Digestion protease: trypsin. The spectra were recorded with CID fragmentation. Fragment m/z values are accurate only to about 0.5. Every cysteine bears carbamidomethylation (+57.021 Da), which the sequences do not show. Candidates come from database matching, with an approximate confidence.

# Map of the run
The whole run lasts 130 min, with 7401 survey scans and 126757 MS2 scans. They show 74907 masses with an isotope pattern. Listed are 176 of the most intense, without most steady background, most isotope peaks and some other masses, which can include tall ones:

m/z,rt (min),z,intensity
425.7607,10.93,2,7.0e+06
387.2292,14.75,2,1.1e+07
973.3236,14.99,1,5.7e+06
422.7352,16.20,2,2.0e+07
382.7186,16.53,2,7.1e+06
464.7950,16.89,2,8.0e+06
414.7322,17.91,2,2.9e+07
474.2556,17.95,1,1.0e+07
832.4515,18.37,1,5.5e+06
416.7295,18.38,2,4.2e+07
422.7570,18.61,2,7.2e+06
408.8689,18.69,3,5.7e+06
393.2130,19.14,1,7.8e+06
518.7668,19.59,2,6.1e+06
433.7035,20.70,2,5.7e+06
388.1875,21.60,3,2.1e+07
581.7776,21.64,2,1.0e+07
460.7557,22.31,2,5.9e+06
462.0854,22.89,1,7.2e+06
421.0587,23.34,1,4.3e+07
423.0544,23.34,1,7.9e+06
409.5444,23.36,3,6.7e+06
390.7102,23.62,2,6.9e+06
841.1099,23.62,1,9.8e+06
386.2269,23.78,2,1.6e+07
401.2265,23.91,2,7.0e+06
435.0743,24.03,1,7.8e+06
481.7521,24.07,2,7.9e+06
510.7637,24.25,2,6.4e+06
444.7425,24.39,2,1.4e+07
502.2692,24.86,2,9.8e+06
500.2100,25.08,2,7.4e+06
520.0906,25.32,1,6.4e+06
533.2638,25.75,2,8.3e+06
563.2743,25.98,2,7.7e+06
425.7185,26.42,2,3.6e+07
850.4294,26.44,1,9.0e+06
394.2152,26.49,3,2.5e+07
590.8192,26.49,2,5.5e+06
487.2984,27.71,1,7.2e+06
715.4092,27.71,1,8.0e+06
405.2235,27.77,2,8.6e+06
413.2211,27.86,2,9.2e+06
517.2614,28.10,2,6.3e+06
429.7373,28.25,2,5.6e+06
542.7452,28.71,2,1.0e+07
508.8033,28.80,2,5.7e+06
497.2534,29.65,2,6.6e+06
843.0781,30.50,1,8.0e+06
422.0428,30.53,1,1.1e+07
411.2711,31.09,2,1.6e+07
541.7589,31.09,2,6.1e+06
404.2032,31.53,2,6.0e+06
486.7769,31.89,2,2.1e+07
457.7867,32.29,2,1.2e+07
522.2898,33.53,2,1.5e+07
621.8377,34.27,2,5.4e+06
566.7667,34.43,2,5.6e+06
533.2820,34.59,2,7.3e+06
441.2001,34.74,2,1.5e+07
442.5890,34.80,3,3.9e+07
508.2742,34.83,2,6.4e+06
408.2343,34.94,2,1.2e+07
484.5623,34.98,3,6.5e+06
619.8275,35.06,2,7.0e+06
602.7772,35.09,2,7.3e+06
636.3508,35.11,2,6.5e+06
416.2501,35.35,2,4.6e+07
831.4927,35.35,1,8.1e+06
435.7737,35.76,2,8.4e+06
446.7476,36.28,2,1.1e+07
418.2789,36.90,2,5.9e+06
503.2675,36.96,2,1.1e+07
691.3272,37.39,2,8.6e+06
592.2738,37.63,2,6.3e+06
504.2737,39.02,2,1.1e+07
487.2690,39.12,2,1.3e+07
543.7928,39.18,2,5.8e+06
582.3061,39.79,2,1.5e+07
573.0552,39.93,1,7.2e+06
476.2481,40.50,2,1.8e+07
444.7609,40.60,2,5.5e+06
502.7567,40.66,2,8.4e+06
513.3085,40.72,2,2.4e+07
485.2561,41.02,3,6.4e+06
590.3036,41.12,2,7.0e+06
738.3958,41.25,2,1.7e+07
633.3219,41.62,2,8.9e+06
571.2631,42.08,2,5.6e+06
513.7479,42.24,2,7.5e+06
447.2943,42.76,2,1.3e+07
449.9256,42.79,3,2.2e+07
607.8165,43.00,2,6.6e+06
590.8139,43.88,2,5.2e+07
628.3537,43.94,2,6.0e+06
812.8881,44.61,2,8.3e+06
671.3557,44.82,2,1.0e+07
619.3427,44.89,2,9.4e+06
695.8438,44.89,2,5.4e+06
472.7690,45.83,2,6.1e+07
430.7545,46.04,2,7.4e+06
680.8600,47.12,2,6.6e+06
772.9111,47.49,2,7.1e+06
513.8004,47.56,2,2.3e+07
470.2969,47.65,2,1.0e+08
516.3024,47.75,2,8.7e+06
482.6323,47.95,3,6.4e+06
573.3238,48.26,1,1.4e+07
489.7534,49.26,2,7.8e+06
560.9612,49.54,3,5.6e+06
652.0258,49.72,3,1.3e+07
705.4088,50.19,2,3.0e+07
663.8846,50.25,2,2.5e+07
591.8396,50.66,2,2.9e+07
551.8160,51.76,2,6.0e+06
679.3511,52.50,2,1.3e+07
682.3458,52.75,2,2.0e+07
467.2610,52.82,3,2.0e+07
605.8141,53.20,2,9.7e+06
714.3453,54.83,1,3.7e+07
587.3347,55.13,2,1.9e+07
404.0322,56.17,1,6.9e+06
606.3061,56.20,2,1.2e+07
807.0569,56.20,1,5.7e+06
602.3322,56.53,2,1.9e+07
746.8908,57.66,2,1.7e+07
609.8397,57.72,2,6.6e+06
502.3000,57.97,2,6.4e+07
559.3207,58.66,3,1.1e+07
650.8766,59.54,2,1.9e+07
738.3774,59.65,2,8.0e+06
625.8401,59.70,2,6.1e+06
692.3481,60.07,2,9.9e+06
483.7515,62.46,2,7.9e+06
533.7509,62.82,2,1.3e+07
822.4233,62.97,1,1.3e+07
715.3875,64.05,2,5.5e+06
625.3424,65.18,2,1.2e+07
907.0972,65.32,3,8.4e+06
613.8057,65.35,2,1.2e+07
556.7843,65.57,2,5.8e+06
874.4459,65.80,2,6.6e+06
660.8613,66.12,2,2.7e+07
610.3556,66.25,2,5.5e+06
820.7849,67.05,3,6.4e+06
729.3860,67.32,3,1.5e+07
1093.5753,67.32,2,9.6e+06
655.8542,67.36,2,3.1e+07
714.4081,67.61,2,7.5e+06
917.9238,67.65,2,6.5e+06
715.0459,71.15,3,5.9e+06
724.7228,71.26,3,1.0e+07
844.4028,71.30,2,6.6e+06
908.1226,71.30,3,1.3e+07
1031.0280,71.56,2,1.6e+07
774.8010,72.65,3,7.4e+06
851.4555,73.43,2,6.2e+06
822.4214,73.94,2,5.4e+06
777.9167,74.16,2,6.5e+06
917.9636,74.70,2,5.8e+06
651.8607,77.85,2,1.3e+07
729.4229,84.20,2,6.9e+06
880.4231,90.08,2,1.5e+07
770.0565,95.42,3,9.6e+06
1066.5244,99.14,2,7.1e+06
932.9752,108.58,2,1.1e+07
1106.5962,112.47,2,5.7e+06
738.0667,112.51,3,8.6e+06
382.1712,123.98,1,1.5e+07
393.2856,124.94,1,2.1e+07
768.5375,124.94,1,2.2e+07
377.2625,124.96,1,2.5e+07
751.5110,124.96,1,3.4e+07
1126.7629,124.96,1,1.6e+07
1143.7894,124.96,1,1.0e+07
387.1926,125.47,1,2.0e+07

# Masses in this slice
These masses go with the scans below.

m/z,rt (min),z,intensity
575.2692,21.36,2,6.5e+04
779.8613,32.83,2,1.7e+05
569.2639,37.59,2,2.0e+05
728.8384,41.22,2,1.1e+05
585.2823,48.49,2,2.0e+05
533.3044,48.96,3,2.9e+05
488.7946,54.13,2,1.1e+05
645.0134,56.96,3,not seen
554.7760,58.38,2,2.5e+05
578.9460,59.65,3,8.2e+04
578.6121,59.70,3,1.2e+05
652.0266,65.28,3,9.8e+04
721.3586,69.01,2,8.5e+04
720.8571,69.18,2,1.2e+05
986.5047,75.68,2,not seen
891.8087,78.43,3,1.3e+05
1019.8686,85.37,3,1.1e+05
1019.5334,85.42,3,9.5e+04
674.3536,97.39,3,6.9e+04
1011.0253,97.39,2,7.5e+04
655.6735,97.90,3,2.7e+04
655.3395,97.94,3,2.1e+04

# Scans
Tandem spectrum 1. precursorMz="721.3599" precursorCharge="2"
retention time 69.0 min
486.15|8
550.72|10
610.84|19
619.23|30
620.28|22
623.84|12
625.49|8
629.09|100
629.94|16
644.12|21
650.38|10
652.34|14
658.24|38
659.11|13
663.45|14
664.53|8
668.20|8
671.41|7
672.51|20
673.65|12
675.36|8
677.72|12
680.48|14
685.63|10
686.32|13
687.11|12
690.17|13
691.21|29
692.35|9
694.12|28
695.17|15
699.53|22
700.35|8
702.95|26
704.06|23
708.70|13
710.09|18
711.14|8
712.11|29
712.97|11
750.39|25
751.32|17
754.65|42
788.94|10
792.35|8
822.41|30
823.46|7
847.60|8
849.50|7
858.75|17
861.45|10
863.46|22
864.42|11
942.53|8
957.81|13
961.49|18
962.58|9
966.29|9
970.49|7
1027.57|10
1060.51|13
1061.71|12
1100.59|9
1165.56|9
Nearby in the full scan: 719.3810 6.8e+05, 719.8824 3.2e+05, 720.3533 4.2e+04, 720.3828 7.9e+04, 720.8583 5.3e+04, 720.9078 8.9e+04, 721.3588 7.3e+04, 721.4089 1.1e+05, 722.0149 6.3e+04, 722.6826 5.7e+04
Matched peaks:
619.23  y5
861.45  y7
961.49  b9-18
Hits:
#1 PGHSTTEIRRNSS, probability 75%

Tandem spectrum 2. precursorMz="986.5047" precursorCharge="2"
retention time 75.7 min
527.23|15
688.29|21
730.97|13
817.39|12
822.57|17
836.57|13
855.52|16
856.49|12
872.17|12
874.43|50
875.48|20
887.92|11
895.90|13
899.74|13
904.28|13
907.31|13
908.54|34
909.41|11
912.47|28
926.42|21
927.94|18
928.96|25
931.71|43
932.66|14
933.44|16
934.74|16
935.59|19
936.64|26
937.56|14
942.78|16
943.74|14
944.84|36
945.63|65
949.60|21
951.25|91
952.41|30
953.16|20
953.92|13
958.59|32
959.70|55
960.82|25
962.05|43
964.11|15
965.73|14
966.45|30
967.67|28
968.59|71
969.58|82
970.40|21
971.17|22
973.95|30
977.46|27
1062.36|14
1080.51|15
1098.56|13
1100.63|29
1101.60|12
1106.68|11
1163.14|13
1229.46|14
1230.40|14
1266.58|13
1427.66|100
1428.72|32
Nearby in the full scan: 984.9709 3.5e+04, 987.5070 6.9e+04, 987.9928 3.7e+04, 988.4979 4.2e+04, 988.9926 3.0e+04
Matched peaks:
527.23  b6-18
688.29  y6
817.39  y7
836.57  y15^2
874.43  y8
875.48  y8 iso1
908.54  y17^2
977.46  precursor-18^2
1080.51  b11-18
1098.56  b11
1100.63  y10
1101.60  y10 iso1
1229.46  y11
1266.58  b13-18
1427.66  y13
1428.72  y13 iso1
Hits:
#1 VGSGPFPTELLGEEGDVLR, probability 99%

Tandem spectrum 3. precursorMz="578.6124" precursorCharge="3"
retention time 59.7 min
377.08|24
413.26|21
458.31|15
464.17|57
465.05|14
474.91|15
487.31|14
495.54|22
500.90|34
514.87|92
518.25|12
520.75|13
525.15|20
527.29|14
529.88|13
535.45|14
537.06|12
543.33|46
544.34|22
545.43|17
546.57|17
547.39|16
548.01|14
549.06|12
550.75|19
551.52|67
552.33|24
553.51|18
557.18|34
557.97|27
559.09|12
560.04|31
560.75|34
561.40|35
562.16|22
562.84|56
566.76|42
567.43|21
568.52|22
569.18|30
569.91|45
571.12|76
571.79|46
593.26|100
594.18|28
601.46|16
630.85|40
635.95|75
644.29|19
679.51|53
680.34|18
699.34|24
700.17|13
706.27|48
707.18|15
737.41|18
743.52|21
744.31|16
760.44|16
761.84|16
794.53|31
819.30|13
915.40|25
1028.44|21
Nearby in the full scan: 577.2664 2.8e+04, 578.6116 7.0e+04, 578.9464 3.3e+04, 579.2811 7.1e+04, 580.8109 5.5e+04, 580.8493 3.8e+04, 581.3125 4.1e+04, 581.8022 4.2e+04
Matched peaks:
377.08  y3
458.31  b8^2
464.17  y4
465.05  y4 iso1
474.91  y8^2
514.87  b9^2
518.25  y9^2
571.12  b10^2
593.26  y5
594.18  y5 iso1
635.95  b11^2
679.51  b12^2
699.34  b6
700.17  b6 iso1
706.27  y6
707.18  y6 iso1
794.53  b14^2
819.30  y7
915.40  b8
1028.44  b9
Hits:
#1 FHTEALSELLESDDK, probability 99%

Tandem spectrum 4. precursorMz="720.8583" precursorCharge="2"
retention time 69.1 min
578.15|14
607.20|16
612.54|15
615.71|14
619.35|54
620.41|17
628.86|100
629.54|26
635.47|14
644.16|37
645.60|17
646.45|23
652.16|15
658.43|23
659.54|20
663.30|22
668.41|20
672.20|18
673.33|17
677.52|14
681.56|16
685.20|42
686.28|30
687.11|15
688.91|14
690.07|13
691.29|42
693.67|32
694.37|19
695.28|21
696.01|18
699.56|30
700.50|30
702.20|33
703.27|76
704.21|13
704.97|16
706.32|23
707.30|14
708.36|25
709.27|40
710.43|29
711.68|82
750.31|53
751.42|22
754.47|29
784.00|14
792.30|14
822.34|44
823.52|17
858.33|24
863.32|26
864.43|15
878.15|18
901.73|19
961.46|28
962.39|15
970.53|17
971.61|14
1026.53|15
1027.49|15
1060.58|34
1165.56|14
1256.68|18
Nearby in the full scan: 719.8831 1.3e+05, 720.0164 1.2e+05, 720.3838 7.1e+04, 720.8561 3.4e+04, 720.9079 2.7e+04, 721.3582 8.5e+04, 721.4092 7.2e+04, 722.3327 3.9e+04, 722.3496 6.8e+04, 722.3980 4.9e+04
Matched peaks:
578.15  b5
619.35  y5
620.41  y5 iso1
685.20  y11^2
691.29  b6
711.68  precursor-18^2
750.31  y6
751.42  y6 iso1
822.34  b7
823.52  b7 iso1
863.32  y7
864.43  y7 iso1
1026.53  y8
1165.56  b10
Hits:
#1 AVDEYLMPFVEK, probability 99%

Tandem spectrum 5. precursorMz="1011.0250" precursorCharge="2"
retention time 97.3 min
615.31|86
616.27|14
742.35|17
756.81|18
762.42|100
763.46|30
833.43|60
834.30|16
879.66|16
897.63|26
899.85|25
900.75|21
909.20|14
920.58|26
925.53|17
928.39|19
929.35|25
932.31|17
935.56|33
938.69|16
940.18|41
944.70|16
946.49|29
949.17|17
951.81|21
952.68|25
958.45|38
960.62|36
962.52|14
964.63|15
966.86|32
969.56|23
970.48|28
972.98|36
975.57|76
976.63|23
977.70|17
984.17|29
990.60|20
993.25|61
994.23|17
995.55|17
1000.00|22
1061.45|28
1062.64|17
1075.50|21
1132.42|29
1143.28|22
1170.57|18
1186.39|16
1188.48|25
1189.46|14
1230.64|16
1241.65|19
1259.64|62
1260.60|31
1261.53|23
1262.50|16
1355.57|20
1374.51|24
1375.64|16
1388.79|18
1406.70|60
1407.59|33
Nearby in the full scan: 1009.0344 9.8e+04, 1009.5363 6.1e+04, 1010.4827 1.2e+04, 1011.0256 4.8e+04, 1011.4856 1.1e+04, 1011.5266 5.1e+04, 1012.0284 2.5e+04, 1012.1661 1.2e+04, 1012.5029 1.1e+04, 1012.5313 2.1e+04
Matched peaks:
615.31  y5
616.27  y5 iso1
742.35  b7-18
762.42  y6
763.46  y6 iso1
833.43  y7
834.30  y7 iso1
909.20  y16^2
946.49  y8
960.62  b9
1061.45  y9
1062.64  y9 iso1
1075.50  b10
1132.42  y10
1170.57  b11-18
1241.65  b12-18
1259.64  b12
1260.60  b12 iso1
1406.70  b13
1407.59  b13 iso1
Hits:
#1 FGIESLLEADLAFPELEK, probability 99%

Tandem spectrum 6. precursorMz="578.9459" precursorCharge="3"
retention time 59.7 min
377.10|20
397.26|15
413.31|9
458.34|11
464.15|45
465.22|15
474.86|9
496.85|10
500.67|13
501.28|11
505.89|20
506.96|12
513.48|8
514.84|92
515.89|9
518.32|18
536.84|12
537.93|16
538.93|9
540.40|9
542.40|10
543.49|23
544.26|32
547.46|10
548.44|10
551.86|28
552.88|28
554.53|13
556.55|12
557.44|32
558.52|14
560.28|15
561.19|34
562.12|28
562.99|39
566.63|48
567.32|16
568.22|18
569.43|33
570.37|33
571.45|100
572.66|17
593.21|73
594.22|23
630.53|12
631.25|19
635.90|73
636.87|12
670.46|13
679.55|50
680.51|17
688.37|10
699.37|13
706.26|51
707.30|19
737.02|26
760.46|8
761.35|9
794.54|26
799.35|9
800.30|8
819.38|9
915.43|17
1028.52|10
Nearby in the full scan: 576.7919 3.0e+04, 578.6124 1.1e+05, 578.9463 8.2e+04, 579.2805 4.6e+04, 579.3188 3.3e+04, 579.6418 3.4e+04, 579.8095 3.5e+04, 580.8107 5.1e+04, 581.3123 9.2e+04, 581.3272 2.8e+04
Matched peaks:
377.10  y3
458.34  b8^2
464.15  y4
465.22  y4 iso1
474.86  y8^2
505.89  b9-18^2
514.84  b9^2
518.32  y9^2
568.22  b5-18
571.45  b10^2
593.21  y5
594.22  y5 iso1
635.90  b11^2
670.46  b12-18^2
679.55  b12^2
699.37  b6
706.26  y6
707.30  y6 iso1
737.02  b13^2
794.54  b14^2
819.38  y7
915.43  b8
1028.52  b9
Hits:
#1 FHTEALSELLESDDK via the M+1 peak, probability 99%

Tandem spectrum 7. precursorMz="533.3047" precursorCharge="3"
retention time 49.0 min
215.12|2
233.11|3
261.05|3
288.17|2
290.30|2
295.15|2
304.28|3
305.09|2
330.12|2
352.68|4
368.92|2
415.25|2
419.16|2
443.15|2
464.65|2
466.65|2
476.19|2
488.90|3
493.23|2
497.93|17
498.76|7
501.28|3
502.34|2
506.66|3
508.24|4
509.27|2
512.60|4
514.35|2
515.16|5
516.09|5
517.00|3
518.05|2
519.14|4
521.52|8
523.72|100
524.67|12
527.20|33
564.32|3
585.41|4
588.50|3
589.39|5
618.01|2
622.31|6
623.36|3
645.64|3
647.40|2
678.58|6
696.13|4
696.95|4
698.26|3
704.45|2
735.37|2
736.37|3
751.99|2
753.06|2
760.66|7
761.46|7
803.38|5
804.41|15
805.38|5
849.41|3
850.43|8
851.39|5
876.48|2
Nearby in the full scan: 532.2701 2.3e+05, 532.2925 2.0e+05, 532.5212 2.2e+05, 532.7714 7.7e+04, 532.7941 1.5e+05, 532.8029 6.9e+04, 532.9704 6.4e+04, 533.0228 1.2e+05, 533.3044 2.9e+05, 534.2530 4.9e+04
Matched peaks:
352.68  y7^2
493.23  y5
585.41  y11^2
678.58  y13^2
704.45  y7
Hits:
#1 QLSVVRPIPNFGGGR via the M+1 peak, probability 60%

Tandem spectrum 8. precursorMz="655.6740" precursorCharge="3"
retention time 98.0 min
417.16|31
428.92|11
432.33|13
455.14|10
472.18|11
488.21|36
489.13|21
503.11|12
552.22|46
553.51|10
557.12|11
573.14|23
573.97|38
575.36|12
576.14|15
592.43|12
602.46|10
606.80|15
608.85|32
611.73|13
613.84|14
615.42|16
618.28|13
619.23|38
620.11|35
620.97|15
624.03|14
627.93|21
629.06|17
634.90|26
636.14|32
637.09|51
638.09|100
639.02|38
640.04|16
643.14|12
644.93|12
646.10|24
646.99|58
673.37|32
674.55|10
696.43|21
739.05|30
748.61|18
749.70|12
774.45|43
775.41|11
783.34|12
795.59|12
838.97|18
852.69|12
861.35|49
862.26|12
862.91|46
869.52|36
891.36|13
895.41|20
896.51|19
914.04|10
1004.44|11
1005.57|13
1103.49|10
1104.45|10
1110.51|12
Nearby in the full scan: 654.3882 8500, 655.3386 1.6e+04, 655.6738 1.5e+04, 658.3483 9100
Matched peaks:
417.16  y3
488.21  y4
552.22  b9^2
608.85  b10^2
619.23  y5
673.37  b11^2
774.45  b13^2
838.97  b14^2
861.35  y7
862.26  y7 iso1
891.36  b7
895.41  b15^2
1004.44  b8
1103.49  b9
Hits:
#1 LEDLYEQIVLEMAELR via the M+1 peak, probability 90%

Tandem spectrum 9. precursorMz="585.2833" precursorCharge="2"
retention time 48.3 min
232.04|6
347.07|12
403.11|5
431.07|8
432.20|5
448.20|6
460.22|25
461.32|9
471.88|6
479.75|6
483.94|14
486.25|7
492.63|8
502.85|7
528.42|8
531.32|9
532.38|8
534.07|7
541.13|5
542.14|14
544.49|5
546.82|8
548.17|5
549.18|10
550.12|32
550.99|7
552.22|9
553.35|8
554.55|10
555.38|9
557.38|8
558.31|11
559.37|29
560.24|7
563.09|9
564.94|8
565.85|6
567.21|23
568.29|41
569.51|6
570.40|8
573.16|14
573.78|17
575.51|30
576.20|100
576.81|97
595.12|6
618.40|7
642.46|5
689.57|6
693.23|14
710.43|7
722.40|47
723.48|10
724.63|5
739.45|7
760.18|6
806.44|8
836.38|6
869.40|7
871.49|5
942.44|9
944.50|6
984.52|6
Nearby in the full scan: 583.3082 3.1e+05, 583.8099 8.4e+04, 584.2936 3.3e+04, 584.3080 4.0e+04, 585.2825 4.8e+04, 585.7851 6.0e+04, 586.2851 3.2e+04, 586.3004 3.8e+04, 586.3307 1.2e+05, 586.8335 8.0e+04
Matched peaks:
232.04  y2
347.07  y3
431.07  b4-17
448.20  b4
460.22  y4
461.32  y4 iso1
559.37  y5
560.24  y5 iso1
576.20  precursor-18^2
693.23  b6-17
710.43  b6
722.40  y6
723.48  y6 iso1
806.44  b7-17
869.40  y7
984.52  y8
Hits:
#1 QGDFYVIN[Deamidated]GR, probability 98%

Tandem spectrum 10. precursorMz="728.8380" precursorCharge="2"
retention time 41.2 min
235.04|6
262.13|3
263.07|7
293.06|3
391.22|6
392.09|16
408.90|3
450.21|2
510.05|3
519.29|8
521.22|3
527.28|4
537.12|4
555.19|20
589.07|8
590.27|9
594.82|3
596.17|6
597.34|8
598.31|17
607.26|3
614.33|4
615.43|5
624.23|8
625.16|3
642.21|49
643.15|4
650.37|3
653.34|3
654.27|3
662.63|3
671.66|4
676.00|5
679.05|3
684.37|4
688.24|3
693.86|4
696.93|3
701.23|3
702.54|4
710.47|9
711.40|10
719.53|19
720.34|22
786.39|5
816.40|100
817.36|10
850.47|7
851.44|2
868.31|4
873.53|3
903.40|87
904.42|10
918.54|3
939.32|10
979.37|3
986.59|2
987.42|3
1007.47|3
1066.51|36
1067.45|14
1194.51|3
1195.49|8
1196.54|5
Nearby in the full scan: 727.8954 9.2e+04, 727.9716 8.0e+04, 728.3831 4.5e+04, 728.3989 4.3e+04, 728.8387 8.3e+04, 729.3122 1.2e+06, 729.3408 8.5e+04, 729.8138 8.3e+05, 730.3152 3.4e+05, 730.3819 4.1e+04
Matched peaks:
235.04  a2
263.07  b2
521.22  y4
589.07  b5-18 or y10-18^2
590.27  b5-17
607.26  b5
650.37  y5
850.47  y7
851.44  y7 iso1
1007.47  b9
1194.51  y10
Hits:
#1 YVNTEEAEAQFR, probability 65%

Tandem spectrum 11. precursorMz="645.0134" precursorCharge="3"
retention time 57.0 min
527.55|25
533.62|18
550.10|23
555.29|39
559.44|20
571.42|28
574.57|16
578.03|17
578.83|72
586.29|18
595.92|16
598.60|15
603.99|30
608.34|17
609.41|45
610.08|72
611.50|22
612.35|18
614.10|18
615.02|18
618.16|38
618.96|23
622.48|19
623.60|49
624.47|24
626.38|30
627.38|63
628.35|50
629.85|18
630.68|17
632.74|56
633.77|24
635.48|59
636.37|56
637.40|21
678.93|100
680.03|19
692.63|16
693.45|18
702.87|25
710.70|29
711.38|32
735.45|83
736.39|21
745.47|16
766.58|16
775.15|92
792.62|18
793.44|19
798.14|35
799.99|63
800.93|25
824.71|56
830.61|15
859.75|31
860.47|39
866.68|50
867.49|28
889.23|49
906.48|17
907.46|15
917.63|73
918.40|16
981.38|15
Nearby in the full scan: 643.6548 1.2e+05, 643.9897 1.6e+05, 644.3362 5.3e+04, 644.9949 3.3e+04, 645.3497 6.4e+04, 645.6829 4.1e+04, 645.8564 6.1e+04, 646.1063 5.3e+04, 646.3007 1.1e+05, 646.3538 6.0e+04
Matched peaks:
574.57  y10^2
711.38  y13^2
775.15  y14^2
824.71  y15^2
889.23  y16^2
906.48  y8
917.63  y17^2
Hits:
#1 VGEVQGSEIKPFVESLSK, probability 75%

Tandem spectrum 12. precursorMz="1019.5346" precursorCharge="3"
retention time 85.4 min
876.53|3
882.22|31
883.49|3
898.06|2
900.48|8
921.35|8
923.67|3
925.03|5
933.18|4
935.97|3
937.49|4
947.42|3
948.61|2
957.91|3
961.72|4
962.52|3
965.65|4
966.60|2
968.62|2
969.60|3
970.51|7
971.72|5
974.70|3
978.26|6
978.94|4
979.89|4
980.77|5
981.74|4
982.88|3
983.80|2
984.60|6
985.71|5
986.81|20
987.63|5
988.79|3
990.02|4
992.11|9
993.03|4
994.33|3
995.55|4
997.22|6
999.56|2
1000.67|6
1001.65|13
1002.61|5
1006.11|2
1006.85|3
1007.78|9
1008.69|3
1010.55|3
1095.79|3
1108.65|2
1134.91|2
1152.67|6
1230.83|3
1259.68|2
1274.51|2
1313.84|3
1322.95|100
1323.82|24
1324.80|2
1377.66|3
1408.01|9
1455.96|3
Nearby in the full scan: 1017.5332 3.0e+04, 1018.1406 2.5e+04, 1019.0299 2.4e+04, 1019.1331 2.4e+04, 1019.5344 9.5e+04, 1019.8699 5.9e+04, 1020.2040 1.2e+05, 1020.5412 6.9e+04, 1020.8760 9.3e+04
Matched peaks:
1322.95  y27^2
1408.01  y29^2
Hits:
#1 EIGLPSGVLNIVTGLGNEAGAPLSSHPDVDK, probability 90%

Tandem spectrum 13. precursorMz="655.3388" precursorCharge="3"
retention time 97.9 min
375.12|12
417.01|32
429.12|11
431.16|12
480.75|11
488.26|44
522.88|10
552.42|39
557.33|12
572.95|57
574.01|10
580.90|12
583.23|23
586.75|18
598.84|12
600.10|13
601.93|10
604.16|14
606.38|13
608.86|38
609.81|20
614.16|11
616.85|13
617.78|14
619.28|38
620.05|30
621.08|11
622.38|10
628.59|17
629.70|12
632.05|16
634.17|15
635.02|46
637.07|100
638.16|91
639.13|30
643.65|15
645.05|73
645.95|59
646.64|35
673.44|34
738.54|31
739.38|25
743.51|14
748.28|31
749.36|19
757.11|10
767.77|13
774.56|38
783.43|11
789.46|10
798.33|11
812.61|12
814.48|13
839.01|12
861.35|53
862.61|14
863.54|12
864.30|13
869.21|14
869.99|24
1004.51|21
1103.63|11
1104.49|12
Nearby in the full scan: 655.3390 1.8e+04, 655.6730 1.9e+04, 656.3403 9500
Matched peaks:
417.01  y3
431.16  y7^2
480.75  y8^2
488.26  y4
552.42  b9^2
608.86  b10^2
619.28  y5
634.17  b5
673.44  b11^2
748.28  y6
749.36  y6 iso1
774.56  b13^2
839.01  b14^2
861.35  y7
1004.51  b8
Hits:
#1 LEDLYEQIVLEMAELR, probability 90%

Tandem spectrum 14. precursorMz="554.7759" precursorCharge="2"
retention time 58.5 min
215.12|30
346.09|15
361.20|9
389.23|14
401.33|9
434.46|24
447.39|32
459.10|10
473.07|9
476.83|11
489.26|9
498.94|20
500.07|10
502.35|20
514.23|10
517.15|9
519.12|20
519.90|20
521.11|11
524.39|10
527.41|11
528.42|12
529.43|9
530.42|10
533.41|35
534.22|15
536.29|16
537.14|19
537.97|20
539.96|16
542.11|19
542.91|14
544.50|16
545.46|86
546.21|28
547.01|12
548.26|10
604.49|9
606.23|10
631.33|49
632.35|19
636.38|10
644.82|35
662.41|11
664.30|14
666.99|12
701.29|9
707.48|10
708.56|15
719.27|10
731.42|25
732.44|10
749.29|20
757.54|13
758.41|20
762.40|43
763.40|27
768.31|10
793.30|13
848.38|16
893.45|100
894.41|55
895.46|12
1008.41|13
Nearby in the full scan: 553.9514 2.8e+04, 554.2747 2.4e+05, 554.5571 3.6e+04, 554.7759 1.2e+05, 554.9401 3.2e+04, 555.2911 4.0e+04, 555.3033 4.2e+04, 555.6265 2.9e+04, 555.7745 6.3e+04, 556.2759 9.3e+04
Matched peaks:
215.12  b2
346.09  b3
389.23  y3
447.39  y7^2
459.10  b4-18
502.35  y4
545.46  precursor-18^2
606.23  b5
631.33  y5
632.35  y5 iso1
701.29  b6-18
719.27  b6
762.40  y6
763.40  y6 iso1
848.38  b7
893.45  y7
894.41  y7 iso1
1008.41  y8
Hits:
#1 VDMMELELK via the M+1 peak, probability 99%

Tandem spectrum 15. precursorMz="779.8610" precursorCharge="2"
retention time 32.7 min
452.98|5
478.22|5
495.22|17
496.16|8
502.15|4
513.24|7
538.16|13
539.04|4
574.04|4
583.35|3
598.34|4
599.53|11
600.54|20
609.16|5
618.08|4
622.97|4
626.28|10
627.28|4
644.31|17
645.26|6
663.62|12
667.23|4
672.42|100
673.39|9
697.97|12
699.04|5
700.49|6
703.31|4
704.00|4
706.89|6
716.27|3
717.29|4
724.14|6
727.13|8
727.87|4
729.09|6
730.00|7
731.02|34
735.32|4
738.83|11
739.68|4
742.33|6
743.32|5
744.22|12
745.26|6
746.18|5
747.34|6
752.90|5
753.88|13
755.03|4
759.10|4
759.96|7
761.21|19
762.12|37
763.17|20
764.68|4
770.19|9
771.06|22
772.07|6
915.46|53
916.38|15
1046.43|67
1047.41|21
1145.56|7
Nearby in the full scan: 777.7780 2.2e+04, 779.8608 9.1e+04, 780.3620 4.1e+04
Matched peaks:
495.22  b5-18
513.24  b5
626.28  b6-18
644.31  b6
645.26  b6 iso1
672.42  y12^2
703.31  y6
771.06  precursor-18^2
915.46  y8
916.38  y8 iso1
1046.43  y9
1047.41  y9 iso1
Hits:
#1 TNPTVMPDESTNPR, probability 99%

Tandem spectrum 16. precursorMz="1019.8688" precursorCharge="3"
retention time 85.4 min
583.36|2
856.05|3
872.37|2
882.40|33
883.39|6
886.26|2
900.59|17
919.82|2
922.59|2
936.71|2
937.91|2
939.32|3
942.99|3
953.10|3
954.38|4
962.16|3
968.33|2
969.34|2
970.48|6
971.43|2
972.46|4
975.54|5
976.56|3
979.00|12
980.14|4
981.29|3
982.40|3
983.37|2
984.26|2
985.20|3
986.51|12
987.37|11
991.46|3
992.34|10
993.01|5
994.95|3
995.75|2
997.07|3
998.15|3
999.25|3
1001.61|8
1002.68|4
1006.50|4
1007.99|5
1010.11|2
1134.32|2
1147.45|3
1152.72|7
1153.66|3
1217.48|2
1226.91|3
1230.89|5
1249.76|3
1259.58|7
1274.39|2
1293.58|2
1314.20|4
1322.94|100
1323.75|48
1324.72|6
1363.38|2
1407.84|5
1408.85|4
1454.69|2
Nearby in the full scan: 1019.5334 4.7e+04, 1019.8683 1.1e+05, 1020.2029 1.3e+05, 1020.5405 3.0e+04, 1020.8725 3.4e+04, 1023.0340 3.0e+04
Matched peaks:
1152.72  y23^2
1230.89  y25^2
1274.39  y26^2
1322.94  y27^2
1407.84  y29^2
Hits:
#1 EIGLPSGVLNIVTGLGNEAGAPLSSHPDVDK via the M+1 peak, probability 90%

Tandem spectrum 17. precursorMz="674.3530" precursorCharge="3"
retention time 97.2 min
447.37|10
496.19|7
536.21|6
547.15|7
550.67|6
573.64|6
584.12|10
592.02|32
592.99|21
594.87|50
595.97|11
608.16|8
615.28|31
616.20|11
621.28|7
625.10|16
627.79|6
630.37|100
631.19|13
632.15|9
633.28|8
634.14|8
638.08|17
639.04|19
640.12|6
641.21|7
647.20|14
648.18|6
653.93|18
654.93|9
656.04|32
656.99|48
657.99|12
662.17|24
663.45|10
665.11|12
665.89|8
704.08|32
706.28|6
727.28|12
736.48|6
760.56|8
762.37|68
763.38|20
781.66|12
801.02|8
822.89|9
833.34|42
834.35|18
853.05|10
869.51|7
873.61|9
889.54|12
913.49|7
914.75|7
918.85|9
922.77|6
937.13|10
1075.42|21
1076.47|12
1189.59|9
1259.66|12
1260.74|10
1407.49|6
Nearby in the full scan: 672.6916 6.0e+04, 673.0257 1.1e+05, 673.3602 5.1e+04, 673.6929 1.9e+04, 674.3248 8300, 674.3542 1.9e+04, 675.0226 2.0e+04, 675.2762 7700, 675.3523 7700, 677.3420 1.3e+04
The same neutral mass as scan 5, at another charge and at about the same time. Recurring here: that scan's b10, b12, y5, y6 and y7.
Matched peaks:
594.87  b11^2
615.28  y5
616.20  y5 iso1
621.28  b12-18^2
630.37  b12^2
647.20  b6
648.18  b6 iso1
704.08  b13^2
762.37  y6
763.38  y6 iso1
833.34  y7
834.35  y7 iso1
873.61  b16^2
889.54  b8
1075.42  b10
1076.47  b10 iso1
1259.66  b12
1260.74  b12 iso1
Hits:
#1 FGIESLLEADLAFPELEK, probability 99%

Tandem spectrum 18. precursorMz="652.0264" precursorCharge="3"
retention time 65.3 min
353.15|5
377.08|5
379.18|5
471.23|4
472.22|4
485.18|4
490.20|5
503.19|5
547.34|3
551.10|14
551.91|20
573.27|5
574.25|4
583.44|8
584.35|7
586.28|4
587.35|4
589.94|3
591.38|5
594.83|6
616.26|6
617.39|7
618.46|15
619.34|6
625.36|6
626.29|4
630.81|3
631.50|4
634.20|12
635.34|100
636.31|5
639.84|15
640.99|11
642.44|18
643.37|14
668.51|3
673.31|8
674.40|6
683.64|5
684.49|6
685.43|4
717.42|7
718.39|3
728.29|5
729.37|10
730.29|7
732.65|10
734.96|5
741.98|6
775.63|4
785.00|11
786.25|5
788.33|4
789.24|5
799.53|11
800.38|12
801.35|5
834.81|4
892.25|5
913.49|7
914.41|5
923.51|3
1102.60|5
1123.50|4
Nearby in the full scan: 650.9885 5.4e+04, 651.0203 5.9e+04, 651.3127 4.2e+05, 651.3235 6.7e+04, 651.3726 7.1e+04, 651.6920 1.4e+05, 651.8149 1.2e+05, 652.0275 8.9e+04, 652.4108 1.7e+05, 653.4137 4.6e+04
Matched peaks:
377.08  y3
490.20  y4
618.46  y5
619.34  y5 iso1
634.20  y11-18^2 or y11-17^2
668.51  b12^2
717.42  y6
718.39  y6 iso1
732.65  b13^2
1123.50  b10
Hits:
#1 ANELLKPDEIIVQIDSR via the M+1 peak, probability 40%
#2 GWEVNVDLKLFVHNRK, probability 10%
Another sequence also explains some of the peaks.

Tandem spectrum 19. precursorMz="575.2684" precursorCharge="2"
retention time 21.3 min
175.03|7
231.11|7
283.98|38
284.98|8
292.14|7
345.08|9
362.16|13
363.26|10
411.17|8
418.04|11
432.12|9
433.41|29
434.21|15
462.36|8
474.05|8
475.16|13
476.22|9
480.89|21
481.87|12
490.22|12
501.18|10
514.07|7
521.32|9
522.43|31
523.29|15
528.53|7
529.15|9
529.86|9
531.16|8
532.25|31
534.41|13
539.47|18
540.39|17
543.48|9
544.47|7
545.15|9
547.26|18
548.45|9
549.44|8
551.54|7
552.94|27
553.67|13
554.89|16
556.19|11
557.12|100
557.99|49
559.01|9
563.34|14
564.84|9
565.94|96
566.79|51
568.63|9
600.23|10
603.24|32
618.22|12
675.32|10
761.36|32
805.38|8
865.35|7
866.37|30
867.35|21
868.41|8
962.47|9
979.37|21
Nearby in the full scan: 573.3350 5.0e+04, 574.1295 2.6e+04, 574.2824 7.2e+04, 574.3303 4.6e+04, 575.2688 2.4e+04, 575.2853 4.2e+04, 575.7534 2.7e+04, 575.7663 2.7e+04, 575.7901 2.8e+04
Matched peaks:
175.03  y1
418.04  y4
475.16  y5
476.22  b5
490.22  y11^2
514.07  y6-18
529.15  b6-18
532.25  y6
547.26  b6
548.45  b6 iso1
565.94  precursor-18^2
600.23  b7-18
603.24  y7
618.22  b7
675.32  b8
761.36  y9
979.37  y11
Hits:
#1 AVSMSAAGGGGER, probability 99%

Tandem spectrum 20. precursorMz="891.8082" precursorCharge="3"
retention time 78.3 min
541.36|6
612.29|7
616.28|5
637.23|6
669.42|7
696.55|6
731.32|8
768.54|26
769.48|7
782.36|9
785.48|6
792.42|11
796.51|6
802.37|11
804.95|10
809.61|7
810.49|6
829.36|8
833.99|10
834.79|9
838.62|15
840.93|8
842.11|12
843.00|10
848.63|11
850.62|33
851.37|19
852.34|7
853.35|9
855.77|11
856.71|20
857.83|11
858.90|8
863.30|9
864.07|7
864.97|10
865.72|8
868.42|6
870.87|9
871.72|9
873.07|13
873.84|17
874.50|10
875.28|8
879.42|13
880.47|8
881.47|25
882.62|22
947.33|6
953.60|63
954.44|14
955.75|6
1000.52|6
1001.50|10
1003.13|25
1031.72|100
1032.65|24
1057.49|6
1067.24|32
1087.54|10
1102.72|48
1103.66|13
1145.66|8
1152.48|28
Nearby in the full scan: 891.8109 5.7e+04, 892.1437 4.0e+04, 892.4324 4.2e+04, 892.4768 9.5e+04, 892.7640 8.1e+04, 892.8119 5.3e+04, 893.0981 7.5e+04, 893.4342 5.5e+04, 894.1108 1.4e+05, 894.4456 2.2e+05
Matched peaks:
541.36  b6
612.29  b7
669.42  b8
768.54  b9
804.95  y14^2
848.63  y15^2
868.42  y8-18
881.47  b10
953.60  y17^2
1001.50  y9
1003.13  y18^2
1031.72  y19^2
1067.24  y20^2
1102.72  y21^2
1152.48  y22^2
Hits:
#1 ISGLVAAGVIPSPFEYADVVTTTTHK, probability 90%

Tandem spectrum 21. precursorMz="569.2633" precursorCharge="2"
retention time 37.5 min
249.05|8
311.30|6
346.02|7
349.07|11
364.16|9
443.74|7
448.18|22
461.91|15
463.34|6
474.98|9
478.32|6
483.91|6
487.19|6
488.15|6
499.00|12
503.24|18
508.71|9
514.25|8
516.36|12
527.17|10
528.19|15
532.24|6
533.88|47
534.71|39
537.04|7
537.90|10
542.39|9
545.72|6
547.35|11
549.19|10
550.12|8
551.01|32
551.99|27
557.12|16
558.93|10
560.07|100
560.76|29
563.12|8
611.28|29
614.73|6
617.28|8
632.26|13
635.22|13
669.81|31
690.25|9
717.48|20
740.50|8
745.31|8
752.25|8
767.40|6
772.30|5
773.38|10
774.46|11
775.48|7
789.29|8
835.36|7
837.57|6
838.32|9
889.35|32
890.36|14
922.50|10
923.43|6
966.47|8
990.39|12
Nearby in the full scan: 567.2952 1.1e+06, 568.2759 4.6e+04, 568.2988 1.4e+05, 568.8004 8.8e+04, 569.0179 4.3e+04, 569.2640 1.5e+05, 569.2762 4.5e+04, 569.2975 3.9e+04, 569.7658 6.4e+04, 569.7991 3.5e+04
Matched peaks:
249.05  b2
346.02  b3-18
349.07  y3
364.16  b3
448.18  y4
527.17  b4
560.07  precursor-18^2
611.28  y5
690.25  b5
772.30  b6-17
774.46  y6
775.48  y6 iso1
789.29  b6
889.35  y7
890.36  y7 iso1
990.39  y8
Hits:
#1 FTDYYVSSR, probability 99%

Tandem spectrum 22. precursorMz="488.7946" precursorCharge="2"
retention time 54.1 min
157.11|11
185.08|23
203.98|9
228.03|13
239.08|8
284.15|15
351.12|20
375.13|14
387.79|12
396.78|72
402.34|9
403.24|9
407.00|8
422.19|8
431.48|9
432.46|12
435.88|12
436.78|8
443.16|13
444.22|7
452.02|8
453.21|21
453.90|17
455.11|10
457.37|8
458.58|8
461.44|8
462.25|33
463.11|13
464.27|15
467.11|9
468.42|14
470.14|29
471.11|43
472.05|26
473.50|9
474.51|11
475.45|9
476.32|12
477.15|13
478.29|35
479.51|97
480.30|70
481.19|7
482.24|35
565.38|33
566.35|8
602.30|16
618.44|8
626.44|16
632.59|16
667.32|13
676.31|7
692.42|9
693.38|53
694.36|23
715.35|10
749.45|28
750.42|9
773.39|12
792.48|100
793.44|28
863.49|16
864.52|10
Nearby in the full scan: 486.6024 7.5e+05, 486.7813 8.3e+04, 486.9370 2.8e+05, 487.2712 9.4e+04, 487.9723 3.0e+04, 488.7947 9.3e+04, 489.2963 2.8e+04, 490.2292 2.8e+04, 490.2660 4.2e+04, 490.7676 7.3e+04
Matched peaks:
157.11  a2
185.08  b2
203.98  y2
284.15  b3
351.12  y3
396.78  y7^2
432.46  y8^2
464.27  y4
479.51  precursor-18^2
565.38  y5
566.35  y5 iso1
626.44  b6
676.31  y6-17
693.38  y6
694.36  y6 iso1
773.39  b7
792.48  y7
793.44  y7 iso1
863.49  y8
864.52  y8 iso1
Hits:
#1 LAVQTLFGK, probability 99%

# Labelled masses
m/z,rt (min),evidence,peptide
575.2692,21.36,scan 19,AVSMSAAGGGGER
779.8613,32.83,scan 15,TNPTVMPDESTNPR
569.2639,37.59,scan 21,FTDYYVSSR
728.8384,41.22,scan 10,YVNTEEAEAQFR (uncertain)
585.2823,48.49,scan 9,QGDFYVIN[Deamidated]GR
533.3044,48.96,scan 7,QLSVVRPIPNFGGGR via the M+1 peak (uncertain)
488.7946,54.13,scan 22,LAVQTLFGK
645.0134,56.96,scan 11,VGEVQGSEIKPFVESLSK (uncertain)
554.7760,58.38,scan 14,VDMMELELK via the M+1 peak
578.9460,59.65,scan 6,FHTEALSELLESDDK via the M+1 peak
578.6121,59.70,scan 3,FHTEALSELLESDDK
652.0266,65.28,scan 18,ANELLKPDEIIVQIDSR via the M+1 peak (only a guess)
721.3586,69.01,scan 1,PGHSTTEIRRNSS (uncertain)
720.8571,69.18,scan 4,AVDEYLMPFVEK
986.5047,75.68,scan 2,VGSGPFPTELLGEEGDVLR
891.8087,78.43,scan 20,ISGLVAAGVIPSPFEYADVVTTTTHK
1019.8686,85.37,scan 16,EIGLPSGVLNIVTGLGNEAGAPLSSHPDVDK via the M+1 peak
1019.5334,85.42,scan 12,EIGLPSGVLNIVTGLGNEAGAPLSSHPDVDK
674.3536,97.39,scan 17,FGIESLLEADLAFPELEK
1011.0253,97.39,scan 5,FGIESLLEADLAFPELEK
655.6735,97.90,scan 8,LEDLYEQIVLEMAELR via the M+1 peak
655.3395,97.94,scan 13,LEDLYEQIVLEMAELR